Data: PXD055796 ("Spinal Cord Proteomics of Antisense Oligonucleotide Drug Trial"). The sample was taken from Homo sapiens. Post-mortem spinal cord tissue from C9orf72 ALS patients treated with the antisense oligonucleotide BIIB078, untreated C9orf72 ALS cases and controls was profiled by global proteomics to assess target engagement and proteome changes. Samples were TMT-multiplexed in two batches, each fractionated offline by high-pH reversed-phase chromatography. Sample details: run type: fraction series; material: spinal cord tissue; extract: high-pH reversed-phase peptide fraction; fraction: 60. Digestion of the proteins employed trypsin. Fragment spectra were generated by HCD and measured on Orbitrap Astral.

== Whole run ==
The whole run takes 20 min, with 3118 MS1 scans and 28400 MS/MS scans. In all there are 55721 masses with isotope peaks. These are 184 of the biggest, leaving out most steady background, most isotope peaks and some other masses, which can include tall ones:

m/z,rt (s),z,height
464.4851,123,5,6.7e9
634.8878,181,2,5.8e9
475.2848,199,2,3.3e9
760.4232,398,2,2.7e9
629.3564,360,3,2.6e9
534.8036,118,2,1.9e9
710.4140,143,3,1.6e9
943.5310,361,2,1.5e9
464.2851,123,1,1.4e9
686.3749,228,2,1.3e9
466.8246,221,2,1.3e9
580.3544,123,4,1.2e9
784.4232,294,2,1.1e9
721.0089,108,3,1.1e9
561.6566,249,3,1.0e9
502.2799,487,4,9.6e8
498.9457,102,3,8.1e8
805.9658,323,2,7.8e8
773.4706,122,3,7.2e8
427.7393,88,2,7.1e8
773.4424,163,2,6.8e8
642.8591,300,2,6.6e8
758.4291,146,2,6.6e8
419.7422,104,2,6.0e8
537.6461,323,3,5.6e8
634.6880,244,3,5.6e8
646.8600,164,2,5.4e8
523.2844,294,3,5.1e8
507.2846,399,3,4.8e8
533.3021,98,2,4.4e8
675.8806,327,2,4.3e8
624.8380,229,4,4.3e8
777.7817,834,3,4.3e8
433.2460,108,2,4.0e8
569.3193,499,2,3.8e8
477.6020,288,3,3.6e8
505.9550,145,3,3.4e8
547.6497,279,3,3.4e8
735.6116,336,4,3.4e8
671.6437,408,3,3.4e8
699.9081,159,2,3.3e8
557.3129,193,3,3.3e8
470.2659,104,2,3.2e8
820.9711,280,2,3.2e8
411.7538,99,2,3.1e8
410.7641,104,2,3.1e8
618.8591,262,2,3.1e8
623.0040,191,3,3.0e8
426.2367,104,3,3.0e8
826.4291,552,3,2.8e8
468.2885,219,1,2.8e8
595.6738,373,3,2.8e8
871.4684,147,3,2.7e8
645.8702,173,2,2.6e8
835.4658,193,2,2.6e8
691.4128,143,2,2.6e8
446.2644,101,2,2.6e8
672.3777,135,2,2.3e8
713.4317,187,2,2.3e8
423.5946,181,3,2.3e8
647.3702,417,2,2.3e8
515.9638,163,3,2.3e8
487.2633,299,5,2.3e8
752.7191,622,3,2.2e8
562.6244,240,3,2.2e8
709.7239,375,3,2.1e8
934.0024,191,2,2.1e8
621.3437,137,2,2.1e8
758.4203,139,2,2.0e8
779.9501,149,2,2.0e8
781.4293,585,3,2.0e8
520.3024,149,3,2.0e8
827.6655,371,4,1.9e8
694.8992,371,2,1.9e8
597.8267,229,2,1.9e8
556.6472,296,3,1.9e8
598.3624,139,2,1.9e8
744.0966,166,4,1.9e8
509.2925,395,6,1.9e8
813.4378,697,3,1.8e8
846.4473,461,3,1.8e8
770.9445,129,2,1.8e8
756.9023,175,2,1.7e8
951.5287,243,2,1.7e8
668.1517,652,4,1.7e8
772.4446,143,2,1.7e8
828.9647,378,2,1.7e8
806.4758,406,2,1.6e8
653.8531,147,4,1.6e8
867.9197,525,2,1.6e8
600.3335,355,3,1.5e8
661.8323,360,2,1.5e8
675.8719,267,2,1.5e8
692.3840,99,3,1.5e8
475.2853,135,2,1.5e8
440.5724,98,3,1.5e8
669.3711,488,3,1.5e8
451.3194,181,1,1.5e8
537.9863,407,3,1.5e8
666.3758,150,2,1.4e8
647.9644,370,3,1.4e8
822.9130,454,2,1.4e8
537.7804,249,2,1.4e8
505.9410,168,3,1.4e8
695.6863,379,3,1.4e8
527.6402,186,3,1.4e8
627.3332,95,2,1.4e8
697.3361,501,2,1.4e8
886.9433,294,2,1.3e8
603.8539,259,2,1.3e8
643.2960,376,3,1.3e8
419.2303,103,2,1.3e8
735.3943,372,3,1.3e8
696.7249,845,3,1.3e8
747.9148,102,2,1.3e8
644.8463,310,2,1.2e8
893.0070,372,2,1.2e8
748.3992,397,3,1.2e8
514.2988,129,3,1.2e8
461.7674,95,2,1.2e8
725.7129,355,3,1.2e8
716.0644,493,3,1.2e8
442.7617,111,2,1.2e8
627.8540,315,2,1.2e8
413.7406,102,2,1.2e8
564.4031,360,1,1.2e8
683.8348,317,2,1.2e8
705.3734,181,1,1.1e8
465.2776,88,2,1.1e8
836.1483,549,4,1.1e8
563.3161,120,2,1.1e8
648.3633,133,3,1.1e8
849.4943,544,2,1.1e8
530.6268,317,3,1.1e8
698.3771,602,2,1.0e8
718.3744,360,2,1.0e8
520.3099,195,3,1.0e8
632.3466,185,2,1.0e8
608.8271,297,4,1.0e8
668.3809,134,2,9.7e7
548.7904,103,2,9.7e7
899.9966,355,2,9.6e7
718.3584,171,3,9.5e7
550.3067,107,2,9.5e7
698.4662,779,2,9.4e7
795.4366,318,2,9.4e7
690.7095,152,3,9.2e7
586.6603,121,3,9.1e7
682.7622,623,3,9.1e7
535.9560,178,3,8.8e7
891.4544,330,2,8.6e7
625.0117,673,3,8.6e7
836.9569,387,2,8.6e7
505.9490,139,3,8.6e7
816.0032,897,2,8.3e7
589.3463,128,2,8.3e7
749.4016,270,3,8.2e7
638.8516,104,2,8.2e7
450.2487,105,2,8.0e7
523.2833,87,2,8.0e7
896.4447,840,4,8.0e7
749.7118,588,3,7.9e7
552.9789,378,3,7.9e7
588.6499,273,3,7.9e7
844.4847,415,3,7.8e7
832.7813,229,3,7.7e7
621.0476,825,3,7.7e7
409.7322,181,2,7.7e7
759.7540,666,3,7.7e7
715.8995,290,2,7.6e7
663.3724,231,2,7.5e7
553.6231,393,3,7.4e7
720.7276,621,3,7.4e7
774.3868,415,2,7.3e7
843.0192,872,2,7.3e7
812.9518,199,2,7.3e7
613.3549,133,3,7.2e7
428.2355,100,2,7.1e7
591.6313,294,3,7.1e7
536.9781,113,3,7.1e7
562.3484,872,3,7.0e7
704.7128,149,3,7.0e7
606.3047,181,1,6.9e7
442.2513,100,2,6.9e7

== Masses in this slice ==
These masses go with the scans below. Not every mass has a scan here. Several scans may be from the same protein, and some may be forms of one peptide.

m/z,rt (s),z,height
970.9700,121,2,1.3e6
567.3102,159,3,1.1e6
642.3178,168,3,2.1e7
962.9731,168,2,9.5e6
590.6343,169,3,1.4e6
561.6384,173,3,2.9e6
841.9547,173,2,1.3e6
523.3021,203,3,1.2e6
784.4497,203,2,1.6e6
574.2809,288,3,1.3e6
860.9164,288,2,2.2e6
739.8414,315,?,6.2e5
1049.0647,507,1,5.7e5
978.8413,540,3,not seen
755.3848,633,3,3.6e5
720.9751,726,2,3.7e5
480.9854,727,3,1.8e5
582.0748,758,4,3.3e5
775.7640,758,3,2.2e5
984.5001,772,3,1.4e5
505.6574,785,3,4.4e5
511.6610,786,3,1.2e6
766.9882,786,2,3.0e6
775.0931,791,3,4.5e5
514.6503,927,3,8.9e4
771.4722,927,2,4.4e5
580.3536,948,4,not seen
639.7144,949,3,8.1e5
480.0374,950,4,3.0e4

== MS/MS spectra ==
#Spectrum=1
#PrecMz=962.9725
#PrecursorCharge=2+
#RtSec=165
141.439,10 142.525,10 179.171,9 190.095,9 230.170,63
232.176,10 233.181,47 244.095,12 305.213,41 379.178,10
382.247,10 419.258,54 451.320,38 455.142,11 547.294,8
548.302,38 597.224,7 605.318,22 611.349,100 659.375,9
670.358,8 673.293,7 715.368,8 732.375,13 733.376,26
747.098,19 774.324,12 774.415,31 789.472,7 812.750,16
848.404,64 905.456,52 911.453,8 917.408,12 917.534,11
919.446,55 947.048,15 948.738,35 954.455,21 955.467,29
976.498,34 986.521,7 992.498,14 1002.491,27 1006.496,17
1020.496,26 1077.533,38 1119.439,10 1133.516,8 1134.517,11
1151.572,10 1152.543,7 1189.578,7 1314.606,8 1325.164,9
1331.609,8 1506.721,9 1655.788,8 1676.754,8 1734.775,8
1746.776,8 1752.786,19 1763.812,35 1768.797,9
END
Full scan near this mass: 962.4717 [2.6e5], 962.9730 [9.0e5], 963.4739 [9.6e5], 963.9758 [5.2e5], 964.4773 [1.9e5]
Interpretation: (tmtpro)-NEGQDATMYC(cam)K(tmtpro) (99%)
Ions assigned:
mz,ion
451.32,y1
611.35,y2
774.42,y3
905.46,y4
1006.50,y5
1077.53,y6
419.26,b1
548.30,b2
605.32,b3
733.38,b4
848.40,b5
919.45,b6
1020.50,b7
1314.61,b9
715.37,b4-H2O
1002.49,b7-H2O
1133.52,b8-H2O
1134.52,b8-NH3
992.50,a7
954.46,precursor-NH3^2
244.10,internal-QD
455.14,internal-MYC(cam)
305.21,tag ion

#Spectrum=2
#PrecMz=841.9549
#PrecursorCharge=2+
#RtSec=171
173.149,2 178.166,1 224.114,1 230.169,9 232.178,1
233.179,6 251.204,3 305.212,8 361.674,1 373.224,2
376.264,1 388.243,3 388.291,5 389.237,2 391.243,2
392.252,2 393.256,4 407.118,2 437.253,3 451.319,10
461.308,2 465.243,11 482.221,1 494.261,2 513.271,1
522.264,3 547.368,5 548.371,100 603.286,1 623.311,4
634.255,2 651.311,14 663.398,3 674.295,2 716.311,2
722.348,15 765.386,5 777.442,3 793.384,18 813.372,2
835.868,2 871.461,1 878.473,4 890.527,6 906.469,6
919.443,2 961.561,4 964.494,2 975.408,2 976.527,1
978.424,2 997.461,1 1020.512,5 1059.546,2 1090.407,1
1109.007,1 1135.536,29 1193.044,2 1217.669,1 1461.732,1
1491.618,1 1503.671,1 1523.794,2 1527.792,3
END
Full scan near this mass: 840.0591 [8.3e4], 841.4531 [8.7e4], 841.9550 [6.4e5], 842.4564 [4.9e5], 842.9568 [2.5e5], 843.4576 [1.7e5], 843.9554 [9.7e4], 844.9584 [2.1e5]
Interpretation: (tmtpro)-C(cam)GEAALNDPK(tmtpro) (99%)
Ions assigned:
mz,ion
451.32,y1
548.37,y2
663.40,y3
777.44,y4
890.53,y5
961.56,y6
465.24,b1
522.26,b2
651.31,b3
722.35,b4
793.38,b5
906.47,b6
1020.51,b7
1135.54,b8
437.25,a1
623.31,a3
765.39,a5
878.47,a6
305.21,tag ion

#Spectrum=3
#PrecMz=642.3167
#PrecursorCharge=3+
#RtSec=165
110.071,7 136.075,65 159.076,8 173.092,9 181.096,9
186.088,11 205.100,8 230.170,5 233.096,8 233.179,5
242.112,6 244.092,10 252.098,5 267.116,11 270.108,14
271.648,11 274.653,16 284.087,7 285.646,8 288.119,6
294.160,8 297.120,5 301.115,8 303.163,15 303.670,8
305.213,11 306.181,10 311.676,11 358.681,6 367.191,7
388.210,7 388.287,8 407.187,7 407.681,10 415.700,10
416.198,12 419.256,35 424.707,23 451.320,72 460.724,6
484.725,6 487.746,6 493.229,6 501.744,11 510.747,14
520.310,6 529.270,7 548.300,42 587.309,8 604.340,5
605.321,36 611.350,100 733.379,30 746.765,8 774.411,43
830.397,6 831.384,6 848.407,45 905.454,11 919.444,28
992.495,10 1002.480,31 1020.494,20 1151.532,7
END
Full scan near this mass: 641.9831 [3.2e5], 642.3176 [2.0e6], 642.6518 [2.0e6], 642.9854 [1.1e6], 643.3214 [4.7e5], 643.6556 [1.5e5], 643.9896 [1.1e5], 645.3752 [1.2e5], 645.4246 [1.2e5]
Same neutral mass as scan 1, at another charge and at about the same time. Shared peaks include scan 1's b4, b5, b6, b7, y1, y2, y3 and y4.
Interpretation: (tmtpro)-NEGQDATMYC(cam)K(tmtpro) (99%)
Ions assigned:
mz,ion
451.32,y1
611.35,y2
306.18,y2^2
774.41,y3
905.45,y4
419.26,b1
548.30,b2
605.32,b3
733.38,b4
848.41,b5
919.44,b6
1020.49,b7
1151.53,b8
587.31,b3-H2O
830.40,b5-H2O
831.38,b5-NH3
1002.48,b7-H2O
520.31,a2
992.50,a7
173.09,internal-AT
186.09,internal-GQ
205.10,internal-TM-CO
233.10,internal-TM
244.09,internal-QD
270.11,internal-DAT-H2O
288.12,internal-DAT
301.12,internal-GQD
136.08,imm Y
305.21,tag ion

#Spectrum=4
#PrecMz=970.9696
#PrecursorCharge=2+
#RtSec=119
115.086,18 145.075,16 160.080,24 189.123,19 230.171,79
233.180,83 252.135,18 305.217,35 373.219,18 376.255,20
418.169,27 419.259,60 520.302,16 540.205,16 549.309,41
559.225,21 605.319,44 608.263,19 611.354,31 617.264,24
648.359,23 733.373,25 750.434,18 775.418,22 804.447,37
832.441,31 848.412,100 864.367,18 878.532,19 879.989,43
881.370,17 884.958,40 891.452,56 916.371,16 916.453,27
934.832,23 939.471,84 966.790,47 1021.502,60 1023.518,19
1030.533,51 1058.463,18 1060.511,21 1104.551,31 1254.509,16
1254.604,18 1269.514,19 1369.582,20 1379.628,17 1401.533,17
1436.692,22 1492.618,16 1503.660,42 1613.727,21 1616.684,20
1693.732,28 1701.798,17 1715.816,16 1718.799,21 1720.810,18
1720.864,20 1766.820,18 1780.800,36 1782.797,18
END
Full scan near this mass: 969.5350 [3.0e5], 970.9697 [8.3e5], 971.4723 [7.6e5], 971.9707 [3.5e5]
Relative to scan 1, this peptide measures about 15.99 Da heavier. Shared peaks include that scan's b1, b3, b5 and y2.
Interpretation: (tmtpro)-NEGQDATM(ox)YC(cam)K(tmtpro) (90%)
Ions assigned:
mz,ion
611.35,y2
419.26,b1
605.32,b3
848.41,b5
520.30,a2
305.22,tag ion

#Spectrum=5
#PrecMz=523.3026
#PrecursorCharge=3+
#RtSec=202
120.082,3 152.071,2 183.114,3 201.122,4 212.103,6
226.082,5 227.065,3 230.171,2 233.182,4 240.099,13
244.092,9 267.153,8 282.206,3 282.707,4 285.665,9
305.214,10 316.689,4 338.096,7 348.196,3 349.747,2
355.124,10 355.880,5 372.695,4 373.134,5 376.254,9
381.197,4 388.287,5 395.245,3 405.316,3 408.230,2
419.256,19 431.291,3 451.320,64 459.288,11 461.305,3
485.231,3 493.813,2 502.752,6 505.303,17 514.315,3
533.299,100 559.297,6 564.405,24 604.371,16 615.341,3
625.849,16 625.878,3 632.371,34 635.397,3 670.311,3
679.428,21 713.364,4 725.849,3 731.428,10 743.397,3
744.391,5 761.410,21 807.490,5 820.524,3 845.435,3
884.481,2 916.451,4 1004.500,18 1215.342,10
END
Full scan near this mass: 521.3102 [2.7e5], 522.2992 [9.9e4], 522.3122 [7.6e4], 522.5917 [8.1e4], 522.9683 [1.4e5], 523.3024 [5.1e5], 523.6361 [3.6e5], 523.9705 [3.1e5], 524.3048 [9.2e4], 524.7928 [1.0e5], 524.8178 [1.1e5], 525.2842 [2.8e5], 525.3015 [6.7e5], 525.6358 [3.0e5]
Interpretation: (tmtpro)-NNVEQDLK(tmtpro) (99%)
Ions assigned:
mz,ion
451.32,y1
564.41,y2
282.71,y2^2
679.43,y3
807.49,y4
419.26,b1
533.30,b2
632.37,b3
761.41,b4
1004.50,b6
395.25,y4-H2O^2
615.34,b3-NH3
743.40,b4-H2O
744.39,b4-NH3
505.30,a2
604.37,a3
244.09,internal-QD
355.12,internal-EQD-H2O
373.13,internal-EQD
305.21,tag ion

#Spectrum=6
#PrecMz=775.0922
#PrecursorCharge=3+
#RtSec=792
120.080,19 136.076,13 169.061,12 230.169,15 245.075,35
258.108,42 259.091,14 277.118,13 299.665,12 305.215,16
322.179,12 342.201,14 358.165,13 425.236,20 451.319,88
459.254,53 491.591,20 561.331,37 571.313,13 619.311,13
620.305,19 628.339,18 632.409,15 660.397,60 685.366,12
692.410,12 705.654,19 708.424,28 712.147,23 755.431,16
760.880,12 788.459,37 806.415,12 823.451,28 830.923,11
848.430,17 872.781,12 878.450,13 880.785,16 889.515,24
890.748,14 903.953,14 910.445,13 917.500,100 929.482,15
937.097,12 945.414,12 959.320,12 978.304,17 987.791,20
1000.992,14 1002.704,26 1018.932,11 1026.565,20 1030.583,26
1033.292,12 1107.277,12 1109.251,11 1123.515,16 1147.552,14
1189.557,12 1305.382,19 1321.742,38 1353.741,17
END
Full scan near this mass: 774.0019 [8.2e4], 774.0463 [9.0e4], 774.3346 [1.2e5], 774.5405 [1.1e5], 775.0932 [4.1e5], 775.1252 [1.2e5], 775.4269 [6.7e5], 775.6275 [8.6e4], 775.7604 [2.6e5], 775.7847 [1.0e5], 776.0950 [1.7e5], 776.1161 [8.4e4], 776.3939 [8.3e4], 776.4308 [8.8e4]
Interpretation: (tmtpro)-QQVQELLDELDEQK(tmtpro) (99%)
Ions assigned:
mz,ion
451.32,y1
708.42,y3
823.45,y4
561.33,b2
660.40,b3
788.46,b4
917.50,b5
1030.58,b6
806.42,y4-NH3
632.41,a3
342.20,internal-LLD
305.22,tag ion

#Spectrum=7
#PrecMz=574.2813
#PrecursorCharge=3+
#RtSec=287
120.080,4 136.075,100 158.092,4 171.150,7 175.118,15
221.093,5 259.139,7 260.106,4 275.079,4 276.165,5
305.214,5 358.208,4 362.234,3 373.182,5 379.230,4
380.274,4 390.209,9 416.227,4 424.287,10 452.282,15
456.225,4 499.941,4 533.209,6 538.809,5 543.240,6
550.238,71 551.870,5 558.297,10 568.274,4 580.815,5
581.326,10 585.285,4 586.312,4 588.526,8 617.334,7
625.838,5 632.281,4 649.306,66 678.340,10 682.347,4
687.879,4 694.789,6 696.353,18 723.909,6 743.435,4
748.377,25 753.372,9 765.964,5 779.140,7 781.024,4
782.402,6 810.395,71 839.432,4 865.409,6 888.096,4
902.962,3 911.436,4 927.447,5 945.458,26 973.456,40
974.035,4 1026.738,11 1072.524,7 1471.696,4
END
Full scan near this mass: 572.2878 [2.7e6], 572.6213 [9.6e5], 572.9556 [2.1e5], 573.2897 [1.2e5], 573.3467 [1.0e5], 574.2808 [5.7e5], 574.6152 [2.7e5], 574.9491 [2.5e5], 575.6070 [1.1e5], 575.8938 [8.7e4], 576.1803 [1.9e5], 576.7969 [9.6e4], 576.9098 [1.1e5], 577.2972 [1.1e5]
Interpretation: (tmtpro)-FEDGGYVVC(cam)NTR (99%)
Ions assigned:
mz,ion
175.12,y1
276.17,y2
390.21,y3
550.24,y4
649.31,y5
748.38,y6
911.44,y7
456.23,y7^2
452.28,b1
581.33,b2
696.35,b3
753.37,b4
810.40,b5
973.46,b6
1072.52,b7
158.09,y1-NH3
259.14,y2-NH3
373.18,y3-NH3
533.21,y4-NH3
632.28,y5-NH3
678.34,b3-H2O
424.29,a1
782.40,a5
945.46,a6
568.27,precursor-H2O^3
221.09,internal-GY
260.11,internal-VC(cam)
275.08,internal-C(cam)N
120.08,imm F
136.08,imm Y
305.21,tag ion

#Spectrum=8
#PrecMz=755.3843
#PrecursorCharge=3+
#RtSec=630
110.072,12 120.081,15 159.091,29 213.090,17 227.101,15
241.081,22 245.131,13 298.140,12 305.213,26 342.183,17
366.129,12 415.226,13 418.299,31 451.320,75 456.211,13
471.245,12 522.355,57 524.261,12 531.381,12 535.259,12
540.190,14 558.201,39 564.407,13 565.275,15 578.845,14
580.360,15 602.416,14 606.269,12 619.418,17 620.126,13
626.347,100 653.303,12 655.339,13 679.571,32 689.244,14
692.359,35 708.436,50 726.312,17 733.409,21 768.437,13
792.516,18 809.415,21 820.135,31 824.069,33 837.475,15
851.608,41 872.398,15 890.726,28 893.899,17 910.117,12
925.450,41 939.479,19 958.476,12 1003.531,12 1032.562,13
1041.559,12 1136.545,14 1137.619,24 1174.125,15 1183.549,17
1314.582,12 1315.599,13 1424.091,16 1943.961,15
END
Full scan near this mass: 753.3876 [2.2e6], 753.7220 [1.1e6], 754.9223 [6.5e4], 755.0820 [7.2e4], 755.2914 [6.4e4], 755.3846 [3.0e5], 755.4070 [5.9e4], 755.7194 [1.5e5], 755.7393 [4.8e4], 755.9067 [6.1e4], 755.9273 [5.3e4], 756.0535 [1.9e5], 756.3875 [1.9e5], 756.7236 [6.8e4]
Interpretation: (tmtpro)-SAYPSEEDMIEWAK(tmtpro) (99%)
Ions assigned:
mz,ion
451.32,y1
522.36,y2
708.44,y3
837.48,y4
626.35,b3
939.48,b6
1183.55,b8
1314.58,b9
558.20,internal-PSEED
689.24,internal-PSEEDM
159.09,imm W
305.21,tag ion

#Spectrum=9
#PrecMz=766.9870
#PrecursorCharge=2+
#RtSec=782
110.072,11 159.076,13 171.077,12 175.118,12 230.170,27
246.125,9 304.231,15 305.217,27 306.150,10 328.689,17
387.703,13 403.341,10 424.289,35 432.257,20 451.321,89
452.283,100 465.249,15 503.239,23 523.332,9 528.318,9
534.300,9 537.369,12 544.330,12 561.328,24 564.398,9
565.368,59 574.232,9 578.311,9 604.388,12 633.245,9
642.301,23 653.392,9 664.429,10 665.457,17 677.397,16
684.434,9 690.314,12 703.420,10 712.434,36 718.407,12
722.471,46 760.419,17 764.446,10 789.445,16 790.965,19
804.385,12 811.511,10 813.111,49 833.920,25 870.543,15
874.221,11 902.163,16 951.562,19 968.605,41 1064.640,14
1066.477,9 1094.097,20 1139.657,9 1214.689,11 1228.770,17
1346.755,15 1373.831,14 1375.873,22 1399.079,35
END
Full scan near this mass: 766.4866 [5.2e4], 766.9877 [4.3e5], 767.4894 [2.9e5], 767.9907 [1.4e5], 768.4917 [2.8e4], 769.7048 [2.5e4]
Interpretation: (tmtpro)-FIFVGTLK(tmtpro) (99%)
Ions assigned:
mz,ion
451.32,y1
564.40,y2
665.46,y3
722.47,y4
968.61,y6
452.28,b1
565.37,b2
712.43,b3
811.51,b4
951.56,b6-H2O
1064.64,b7-H2O
424.29,a1
537.37,a2
684.43,a3
305.22,tag ion

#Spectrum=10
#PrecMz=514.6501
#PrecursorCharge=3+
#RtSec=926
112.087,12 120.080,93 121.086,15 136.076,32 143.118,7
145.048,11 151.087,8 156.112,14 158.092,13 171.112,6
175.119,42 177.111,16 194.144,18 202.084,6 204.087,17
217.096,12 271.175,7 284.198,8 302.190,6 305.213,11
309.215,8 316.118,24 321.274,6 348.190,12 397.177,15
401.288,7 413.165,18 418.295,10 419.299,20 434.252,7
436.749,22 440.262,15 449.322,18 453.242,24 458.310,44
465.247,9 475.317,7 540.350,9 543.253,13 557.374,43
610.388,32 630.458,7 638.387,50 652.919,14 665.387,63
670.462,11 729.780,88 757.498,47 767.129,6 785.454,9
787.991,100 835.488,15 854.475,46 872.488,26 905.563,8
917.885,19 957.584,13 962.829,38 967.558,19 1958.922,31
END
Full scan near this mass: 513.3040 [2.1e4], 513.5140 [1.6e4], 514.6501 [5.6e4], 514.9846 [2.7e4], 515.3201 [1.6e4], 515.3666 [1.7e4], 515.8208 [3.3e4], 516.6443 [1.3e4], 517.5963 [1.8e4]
Interpretation: (tmtpro)-LGYFSLVGLLR (99%)
Ions assigned:
mz,ion
175.12,y1
401.29,y3
458.31,y4
557.37,y5
670.46,y6
757.50,y7
302.19,y8^3
418.30,b1
475.32,b2
638.39,b3
785.45,b4
872.49,b5
158.09,y1-NH3
271.18,y2-NH3
540.35,y5-NH3
854.48,b5-H2O
967.56,b6-H2O
610.39,a3
143.12,internal-GL-CO
171.11,internal-GL
284.20,internal-GLL
348.19,internal-FSL
112.09,imm R-NH3
120.08,imm F
136.08,imm Y
305.21,tag ion

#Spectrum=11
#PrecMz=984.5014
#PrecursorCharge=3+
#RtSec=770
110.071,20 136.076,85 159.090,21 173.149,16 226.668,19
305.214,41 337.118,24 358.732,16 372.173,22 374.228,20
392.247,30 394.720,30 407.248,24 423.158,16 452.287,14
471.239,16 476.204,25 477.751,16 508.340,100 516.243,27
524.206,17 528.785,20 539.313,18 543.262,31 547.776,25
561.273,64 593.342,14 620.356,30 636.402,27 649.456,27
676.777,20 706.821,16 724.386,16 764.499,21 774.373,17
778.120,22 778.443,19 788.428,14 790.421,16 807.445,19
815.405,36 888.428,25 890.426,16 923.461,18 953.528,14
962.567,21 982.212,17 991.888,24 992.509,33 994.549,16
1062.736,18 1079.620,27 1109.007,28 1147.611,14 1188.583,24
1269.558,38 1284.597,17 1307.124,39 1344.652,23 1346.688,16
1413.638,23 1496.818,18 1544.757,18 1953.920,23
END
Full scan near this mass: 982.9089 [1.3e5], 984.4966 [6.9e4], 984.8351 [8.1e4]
Interpretation: (tmtpro)-SLDWN(deam)AEYEVYVVAENQQGK(tmtpro) (60%)
Ions assigned:
mz,ion
508.34,y2
636.40,y3
392.25,b1
620.36,b3
992.51,b6
1284.60,b8
1413.64,b9
788.43,b4-H2O
136.08,imm Y
159.09,imm W
305.21,tag ion

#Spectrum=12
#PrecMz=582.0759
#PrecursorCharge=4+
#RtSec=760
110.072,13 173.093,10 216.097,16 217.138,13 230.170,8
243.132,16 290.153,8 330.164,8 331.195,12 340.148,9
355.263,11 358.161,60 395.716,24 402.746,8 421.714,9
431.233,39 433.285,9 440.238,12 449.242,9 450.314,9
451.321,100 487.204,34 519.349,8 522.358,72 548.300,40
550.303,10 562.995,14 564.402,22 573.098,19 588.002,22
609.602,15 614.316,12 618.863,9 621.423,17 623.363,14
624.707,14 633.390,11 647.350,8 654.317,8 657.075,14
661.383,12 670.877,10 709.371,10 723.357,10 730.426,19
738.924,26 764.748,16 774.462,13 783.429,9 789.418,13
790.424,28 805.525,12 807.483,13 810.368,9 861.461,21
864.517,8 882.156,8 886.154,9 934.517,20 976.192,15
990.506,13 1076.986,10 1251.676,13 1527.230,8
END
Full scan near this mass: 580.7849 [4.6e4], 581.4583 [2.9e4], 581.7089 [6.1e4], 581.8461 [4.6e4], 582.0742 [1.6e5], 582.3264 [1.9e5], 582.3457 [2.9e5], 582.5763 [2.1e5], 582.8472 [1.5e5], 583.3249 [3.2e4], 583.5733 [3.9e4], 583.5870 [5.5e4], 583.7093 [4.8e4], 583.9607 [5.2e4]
Interpretation: (tmtpro)-QDLEAEVSQLTGEVAK(tmtpro) (99%)
Ions assigned:
mz,ion
451.32,y1
522.36,y2
621.42,y3
807.48,y5
618.86,y9^2
548.30,b2
661.38,b3
790.42,b4
861.46,b5
990.51,b6
633.39,a3
340.15,internal-DLE-H2O
358.16,internal-DLE

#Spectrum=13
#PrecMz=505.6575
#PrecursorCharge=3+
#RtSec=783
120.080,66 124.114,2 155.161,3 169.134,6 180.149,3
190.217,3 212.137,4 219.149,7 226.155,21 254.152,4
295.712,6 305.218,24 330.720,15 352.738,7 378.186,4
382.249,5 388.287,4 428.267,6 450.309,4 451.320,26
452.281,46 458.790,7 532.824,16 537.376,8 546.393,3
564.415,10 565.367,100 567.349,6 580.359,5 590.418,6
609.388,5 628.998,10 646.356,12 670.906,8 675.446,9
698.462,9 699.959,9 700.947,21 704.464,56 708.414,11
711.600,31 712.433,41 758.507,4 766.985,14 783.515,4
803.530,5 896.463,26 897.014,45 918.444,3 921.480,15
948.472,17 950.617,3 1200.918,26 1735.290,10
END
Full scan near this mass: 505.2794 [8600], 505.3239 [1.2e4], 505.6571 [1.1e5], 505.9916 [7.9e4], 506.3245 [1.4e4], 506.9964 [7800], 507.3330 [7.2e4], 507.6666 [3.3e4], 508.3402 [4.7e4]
Relative to scan 9, the neutral mass is about 18.01 Da lighter. The peaks in common include that scan's b1, b2, b3 and y1. Moved by the same mass: that scan's y4 to 704.46, y6 to 950.62.
Interpretation: (tmtpro)-FIFVGT(-h2o)LK(tmtpro) (85%)
Ions assigned:
mz,ion
451.32,y1
564.42,y2
704.46,y4
352.74,y4^2
803.53,y5
950.62,y6
452.28,b1
565.37,b2
712.43,b3
546.39,y2-H2O
537.38,a2
254.15,internal-GT(-h2o)L
120.08,imm F

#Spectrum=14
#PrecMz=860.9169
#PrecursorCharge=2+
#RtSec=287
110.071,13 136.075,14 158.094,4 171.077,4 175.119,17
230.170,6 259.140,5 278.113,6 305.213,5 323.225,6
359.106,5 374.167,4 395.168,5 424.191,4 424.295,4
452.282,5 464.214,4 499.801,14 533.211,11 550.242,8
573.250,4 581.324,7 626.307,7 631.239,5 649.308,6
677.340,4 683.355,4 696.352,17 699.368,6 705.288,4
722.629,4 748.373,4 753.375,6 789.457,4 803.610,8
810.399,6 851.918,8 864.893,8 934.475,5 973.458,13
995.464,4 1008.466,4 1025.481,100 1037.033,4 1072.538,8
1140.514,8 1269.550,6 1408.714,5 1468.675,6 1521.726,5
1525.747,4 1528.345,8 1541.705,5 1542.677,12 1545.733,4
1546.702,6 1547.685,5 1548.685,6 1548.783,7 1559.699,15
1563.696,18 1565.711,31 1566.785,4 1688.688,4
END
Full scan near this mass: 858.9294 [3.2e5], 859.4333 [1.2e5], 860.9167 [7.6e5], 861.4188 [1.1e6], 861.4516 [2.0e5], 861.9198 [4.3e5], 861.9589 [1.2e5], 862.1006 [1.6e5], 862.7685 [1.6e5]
Same neutral mass as scan 7, at another charge and at about the same time. Shared peaks include that scan's b4, b5, b6, b7, y1, y4, y5 and y6.
Interpretation: (tmtpro)-FEDGGYVVC(cam)NTR (99%)
Ions assigned:
mz,ion
175.12,y1
550.24,y4
649.31,y5
748.37,y6
1025.48,y9
1140.51,y10
1269.55,y11
452.28,b1
581.32,b2
696.35,b3
753.38,b4
810.40,b5
973.46,b6
1072.54,b7
1546.70,b11
158.09,y1-NH3
259.14,y2-NH3
533.21,y4-NH3
1008.47,y9-NH3
851.92,precursor-H2O^2
278.11,internal-GGY
136.08,imm Y
305.21,tag ion

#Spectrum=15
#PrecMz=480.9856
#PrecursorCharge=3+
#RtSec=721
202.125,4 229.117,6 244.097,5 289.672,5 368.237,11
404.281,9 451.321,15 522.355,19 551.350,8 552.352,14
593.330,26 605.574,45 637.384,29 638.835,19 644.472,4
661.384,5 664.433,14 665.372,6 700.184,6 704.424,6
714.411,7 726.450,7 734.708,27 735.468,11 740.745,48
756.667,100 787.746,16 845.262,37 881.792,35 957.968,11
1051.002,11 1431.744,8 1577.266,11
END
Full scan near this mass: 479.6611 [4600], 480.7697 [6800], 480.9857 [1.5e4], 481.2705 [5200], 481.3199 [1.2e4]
Interpretation: (tmtpro)-VFLALAAK(tmtpro) (90%)
Ions assigned:
mz,ion
451.32,y1
522.36,y2
404.28,b1
551.35,b2
664.43,b3
735.47,b4

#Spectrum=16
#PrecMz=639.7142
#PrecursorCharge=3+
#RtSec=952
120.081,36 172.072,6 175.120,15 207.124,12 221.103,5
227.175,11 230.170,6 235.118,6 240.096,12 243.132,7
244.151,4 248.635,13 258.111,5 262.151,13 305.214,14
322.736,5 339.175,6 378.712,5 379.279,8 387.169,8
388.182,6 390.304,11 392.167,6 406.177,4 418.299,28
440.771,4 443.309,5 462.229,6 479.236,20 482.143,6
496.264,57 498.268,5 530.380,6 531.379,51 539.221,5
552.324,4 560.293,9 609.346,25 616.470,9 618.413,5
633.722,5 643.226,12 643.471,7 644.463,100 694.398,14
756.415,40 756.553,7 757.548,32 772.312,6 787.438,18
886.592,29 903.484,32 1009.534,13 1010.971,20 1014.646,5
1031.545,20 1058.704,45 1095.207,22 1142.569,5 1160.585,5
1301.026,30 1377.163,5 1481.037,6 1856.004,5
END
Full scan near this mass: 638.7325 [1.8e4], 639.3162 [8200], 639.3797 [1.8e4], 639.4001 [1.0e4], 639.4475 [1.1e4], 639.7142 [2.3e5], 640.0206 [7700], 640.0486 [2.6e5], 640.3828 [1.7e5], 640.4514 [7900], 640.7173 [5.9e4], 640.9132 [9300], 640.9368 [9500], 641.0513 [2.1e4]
Interpretation: (tmtpro)-ILLLEQFFLPHSR (99%)
Ions assigned:
mz,ion
175.12,y1
262.15,y2
496.26,y4
248.64,y4^2
609.35,y5
756.42,y6
378.71,y6^2
903.48,y7
1031.55,y8
1160.59,y9
418.30,b1
531.38,b2
644.46,b3
757.55,b4
886.59,b5
1014.65,b6
479.24,y4-NH3
1142.57,y9-H2O
390.30,a1
616.47,a3
207.12,internal-PH-CO
227.18,internal-LL
235.12,internal-PH
240.10,internal-EQ-H2O
243.13,internal-LE
258.11,internal-EQ
120.08,imm F
305.21,tag ion

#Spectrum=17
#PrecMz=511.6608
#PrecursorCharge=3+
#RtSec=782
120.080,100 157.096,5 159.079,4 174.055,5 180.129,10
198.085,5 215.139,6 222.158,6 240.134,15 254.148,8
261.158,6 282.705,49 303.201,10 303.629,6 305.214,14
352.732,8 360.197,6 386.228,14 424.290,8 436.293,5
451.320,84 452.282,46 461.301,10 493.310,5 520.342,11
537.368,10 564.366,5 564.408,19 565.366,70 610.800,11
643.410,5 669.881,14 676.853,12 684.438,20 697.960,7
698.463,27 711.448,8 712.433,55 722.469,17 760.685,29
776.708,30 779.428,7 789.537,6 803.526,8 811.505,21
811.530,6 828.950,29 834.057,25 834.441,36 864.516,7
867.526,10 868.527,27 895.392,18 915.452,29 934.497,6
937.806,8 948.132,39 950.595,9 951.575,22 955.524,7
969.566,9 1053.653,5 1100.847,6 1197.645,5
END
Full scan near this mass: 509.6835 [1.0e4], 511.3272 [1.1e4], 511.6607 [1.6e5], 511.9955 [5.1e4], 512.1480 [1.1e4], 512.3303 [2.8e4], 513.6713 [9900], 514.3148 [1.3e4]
The same neutral mass as scan 9, at another charge and at about the same time. Shared peaks include that scan's b1, b2, b3, b4, y1, y2 and y4.
Interpretation: (tmtpro)-FIFVGTLK(tmtpro) (99%)
Ions assigned:
mz,ion
451.32,y1
564.41,y2
282.71,y2^2
722.47,y4
452.28,b1
565.37,b2
712.43,b3
811.51,b4
868.53,b5
969.57,b6
352.73,y4-H2O^2
803.53,y5-H2O
950.60,y6-H2O
424.29,a1
537.37,a2
684.44,a3
157.10,internal-VG
215.14,internal-TL
261.16,internal-IF
120.08,imm F
305.21,tag ion

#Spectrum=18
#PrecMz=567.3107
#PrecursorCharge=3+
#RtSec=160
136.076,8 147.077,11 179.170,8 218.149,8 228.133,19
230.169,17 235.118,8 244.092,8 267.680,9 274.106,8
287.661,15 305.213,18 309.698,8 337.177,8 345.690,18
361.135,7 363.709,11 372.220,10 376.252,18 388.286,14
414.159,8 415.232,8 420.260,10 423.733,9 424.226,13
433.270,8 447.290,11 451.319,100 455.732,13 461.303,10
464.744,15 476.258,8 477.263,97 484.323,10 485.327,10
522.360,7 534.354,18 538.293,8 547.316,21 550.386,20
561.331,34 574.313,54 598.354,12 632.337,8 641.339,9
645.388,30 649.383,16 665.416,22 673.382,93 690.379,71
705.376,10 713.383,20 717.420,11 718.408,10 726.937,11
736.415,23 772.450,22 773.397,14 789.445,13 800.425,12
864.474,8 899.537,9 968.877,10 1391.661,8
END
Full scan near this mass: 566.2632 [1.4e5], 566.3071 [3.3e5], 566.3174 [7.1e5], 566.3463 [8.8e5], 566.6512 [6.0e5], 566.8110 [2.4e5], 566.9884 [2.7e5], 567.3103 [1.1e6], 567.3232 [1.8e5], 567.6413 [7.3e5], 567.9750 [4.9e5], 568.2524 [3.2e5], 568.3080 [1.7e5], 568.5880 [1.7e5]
Interpretation: (tmtpro)-GDPVVQSDM(ox)K(tmtpro) (99%)
Ions assigned:
mz,ion
451.32,y1
598.35,y2
713.38,y3
464.74,y5^2
477.26,b2
574.31,b3
673.38,b4
772.45,b5
534.35,y2-CH4SO
649.38,y3-CH4SO
736.42,y4-CH4SO
864.47,y5-CH4SO
455.73,y5-H2O^2
645.39,a4
305.21,tag ion

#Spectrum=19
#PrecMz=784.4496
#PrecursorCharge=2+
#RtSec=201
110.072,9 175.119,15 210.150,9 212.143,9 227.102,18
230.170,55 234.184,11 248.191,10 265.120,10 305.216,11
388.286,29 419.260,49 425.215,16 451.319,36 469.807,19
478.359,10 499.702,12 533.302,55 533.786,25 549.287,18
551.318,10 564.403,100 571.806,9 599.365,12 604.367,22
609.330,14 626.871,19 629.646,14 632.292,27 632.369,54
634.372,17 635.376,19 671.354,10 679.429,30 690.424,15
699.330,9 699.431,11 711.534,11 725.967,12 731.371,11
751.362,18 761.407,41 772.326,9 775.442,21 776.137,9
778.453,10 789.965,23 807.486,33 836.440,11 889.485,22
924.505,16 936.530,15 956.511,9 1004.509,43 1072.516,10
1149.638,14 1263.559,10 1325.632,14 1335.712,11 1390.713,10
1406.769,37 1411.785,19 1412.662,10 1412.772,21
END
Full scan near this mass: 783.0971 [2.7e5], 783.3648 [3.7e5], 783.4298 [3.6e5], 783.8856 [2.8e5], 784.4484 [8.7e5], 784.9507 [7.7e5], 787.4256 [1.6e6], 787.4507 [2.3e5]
The same neutral mass as scan 5, in a different charge state and at about the same time. Shared peaks include that scan's b2, b3, b4, b6, y1, y2, y3 and y4.
Interpretation: (tmtpro)-NNVEQDLK(tmtpro) (99%)
Ions assigned:
mz,ion
451.32,y1
564.40,y2
679.43,y3
807.49,y4
936.53,y5
1149.64,y7
419.26,b1
533.30,b2
632.37,b3
761.41,b4
1004.51,b6
604.37,a3
775.44,precursor-H2O^2
305.22,tag ion

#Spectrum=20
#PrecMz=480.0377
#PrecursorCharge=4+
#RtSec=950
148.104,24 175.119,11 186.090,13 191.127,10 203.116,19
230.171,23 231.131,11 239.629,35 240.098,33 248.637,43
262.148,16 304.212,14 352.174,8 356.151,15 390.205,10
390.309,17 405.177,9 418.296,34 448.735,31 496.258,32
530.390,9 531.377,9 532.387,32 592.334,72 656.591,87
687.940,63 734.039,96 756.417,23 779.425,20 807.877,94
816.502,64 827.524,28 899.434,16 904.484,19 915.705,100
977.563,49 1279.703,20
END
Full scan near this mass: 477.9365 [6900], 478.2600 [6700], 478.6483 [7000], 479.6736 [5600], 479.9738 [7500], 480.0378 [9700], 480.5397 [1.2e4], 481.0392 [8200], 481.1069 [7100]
The same neutral mass as scan 16, at another charge and at about the same time. Shared peaks include that scan's b1, b2, y1, y2, y4, y4^2 and y6.
Interpretation: (tmtpro)-ILLLEQFFLPHSR (98%)
Ions assigned:
mz,ion
175.12,y1
262.15,y2
496.26,y4
248.64,y4^2
756.42,y6
418.30,b1
531.38,b2
239.63,y4-H2O^2
390.31,a1

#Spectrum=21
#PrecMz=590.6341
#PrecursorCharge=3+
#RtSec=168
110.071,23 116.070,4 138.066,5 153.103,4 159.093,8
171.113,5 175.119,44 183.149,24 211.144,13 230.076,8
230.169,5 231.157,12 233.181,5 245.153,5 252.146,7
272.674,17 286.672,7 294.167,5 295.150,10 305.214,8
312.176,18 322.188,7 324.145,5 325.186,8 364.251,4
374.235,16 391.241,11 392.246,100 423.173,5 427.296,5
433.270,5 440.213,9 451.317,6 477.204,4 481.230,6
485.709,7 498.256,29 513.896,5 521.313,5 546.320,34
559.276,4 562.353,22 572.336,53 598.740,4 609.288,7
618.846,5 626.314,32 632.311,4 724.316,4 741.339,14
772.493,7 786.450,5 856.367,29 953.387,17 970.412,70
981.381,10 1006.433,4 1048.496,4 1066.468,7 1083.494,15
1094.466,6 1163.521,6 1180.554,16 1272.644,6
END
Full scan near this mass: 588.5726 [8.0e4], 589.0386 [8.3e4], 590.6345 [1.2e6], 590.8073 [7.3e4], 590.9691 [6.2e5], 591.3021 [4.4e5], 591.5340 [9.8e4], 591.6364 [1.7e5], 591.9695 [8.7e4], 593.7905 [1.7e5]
Interpretation: (tmtpro)-SPTPLNDDQWHR (99%)
Ions assigned:
mz,ion
175.12,y1
312.18,y2
498.26,y3
626.31,y4
741.34,y5
856.37,y6
970.41,y7
485.71,y7^2
1083.49,y8
1180.55,y9
392.25,b1
1272.64,b9
294.17,y2-H2O
295.15,y2-NH3
481.23,y3-NH3
609.29,y4-NH3
724.32,y5-NH3
953.39,y7-NH3
1066.47,y8-NH3
1163.52,y9-NH3
572.34,b3-H2O
364.25,a1
562.35,a3
183.15,internal-PL-CO
211.14,internal-PL
230.08,internal-ND
324.15,internal-WH
325.19,internal-PLN
440.21,internal-PLND
110.07,imm H
159.09,imm W
305.21,tag ion

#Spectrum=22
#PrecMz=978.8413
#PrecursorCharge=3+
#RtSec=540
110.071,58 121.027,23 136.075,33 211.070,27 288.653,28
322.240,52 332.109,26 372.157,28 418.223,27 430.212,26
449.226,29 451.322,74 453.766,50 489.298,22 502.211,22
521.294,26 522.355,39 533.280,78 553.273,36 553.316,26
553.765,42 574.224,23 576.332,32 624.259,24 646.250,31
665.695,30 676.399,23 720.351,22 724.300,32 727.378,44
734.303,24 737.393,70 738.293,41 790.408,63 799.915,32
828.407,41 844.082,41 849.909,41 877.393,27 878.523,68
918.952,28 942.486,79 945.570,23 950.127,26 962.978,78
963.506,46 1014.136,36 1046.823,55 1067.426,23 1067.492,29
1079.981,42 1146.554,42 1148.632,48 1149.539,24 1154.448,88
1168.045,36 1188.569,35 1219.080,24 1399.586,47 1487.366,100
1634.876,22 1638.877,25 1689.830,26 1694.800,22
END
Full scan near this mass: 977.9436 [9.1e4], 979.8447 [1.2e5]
Interpretation: (tmtpro)-ESEEVDLNAGLHGNWTLENAK(tmtpro) (45%)
Ions assigned:
mz,ion
451.32,y1
522.36,y2
878.52,y5
737.39,y10^2
521.29,b2
799.92,b12^2
828.41,b13^2
1148.63,y7-NH3
110.07,imm H

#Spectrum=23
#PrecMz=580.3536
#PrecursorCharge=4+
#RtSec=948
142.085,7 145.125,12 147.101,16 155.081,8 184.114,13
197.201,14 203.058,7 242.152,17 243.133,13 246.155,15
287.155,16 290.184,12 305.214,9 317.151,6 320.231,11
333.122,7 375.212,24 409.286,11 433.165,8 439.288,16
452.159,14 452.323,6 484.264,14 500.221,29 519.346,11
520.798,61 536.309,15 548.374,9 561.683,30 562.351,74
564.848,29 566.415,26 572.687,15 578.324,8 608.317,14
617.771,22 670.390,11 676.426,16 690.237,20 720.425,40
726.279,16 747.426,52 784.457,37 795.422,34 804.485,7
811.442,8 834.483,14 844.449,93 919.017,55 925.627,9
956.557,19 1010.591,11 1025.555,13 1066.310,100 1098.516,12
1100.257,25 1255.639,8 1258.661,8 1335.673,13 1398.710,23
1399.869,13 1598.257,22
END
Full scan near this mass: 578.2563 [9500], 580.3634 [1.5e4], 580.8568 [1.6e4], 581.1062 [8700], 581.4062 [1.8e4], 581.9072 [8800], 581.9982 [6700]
Interpretation: no confident match

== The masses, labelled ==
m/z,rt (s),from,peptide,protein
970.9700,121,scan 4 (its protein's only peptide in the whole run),(tmtpro)-NEGQDATM(ox)YC(cam)K(tmtpro),NPTN (rests on one peptide)
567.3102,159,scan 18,(tmtpro)-GDPVVQSDM(ox)K(tmtpro),HSPA1A
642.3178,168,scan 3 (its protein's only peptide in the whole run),(tmtpro)-NEGQDATMYC(cam)K(tmtpro),NPTN (rests on one peptide)
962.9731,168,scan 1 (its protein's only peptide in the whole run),(tmtpro)-NEGQDATMYC(cam)K(tmtpro),NPTN (rests on one peptide)
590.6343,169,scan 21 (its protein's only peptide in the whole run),(tmtpro)-SPTPLNDDQWHR,CNTNAP2 (rests on one peptide)
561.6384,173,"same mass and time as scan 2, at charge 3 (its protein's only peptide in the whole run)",(tmtpro)-C(cam)GEAALNDPK(tmtpro),CUL1 (rests on one peptide)
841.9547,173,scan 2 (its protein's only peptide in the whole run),(tmtpro)-C(cam)GEAALNDPK(tmtpro),CUL1 (rests on one peptide)
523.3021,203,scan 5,(tmtpro)-NNVEQDLK(tmtpro),EPS15
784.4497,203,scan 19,(tmtpro)-NNVEQDLK(tmtpro),EPS15
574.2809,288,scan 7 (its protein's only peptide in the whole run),(tmtpro)-FEDGGYVVC(cam)NTR,LGALS9B (or a close relative) (rests on one peptide)
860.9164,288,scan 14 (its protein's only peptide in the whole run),(tmtpro)-FEDGGYVVC(cam)NTR,LGALS9B (or a close relative) (rests on one peptide)
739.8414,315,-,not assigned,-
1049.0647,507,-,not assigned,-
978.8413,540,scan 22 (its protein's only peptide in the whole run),(tmtpro)-ESEEVDLNAGLHGNWTLENAK(tmtpro) (only a guess),"DHX9, if the peptide is right (rests on one peptide)"
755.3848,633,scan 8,(tmtpro)-SAYPSEEDMIEWAK(tmtpro),EPS15
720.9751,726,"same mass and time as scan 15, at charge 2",(tmtpro)-VFLALAAK(tmtpro),PRKDC
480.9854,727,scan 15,(tmtpro)-VFLALAAK(tmtpro),PRKDC
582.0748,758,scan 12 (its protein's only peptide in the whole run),(tmtpro)-QDLEAEVSQLTGEVAK(tmtpro),DIAPH1 (rests on one peptide)
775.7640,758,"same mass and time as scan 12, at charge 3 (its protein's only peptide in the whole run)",(tmtpro)-QDLEAEVSQLTGEVAK(tmtpro),DIAPH1 (rests on one peptide)
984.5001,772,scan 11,(tmtpro)-SLDWN(deam)AEYEVYVVAENQQGK(tmtpro) (uncertain),"NCAM1, if the peptide is right"
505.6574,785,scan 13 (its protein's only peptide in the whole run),(tmtpro)-FIFVGT(-h2o)LK(tmtpro),OTUD7B (rests on one peptide)
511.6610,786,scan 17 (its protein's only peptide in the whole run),(tmtpro)-FIFVGTLK(tmtpro),OTUD7B (rests on one peptide)
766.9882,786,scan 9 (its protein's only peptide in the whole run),(tmtpro)-FIFVGTLK(tmtpro),OTUD7B (rests on one peptide)
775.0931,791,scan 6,(tmtpro)-QQVQELLDELDEQK(tmtpro),EPS15
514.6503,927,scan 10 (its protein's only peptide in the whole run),(tmtpro)-LGYFSLVGLLR,EIF3L (rests on one peptide)
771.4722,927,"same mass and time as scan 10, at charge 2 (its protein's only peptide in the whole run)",(tmtpro)-LGYFSLVGLLR,EIF3L (rests on one peptide)
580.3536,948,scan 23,not assigned,-
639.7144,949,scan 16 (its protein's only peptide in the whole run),(tmtpro)-ILLLEQFFLPHSR,PIPOX (rests on one peptide)
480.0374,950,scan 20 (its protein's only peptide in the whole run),(tmtpro)-ILLLEQFFLPHSR,PIPOX (rests on one peptide)

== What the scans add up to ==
- Scans 5, 6, 8 and 19: 3 peptides of Epidermal growth factor receptor substrate 15 (EPS15, P42566). These scans cover residues 350-357, 392-405 and 847-860 of its 896 residues.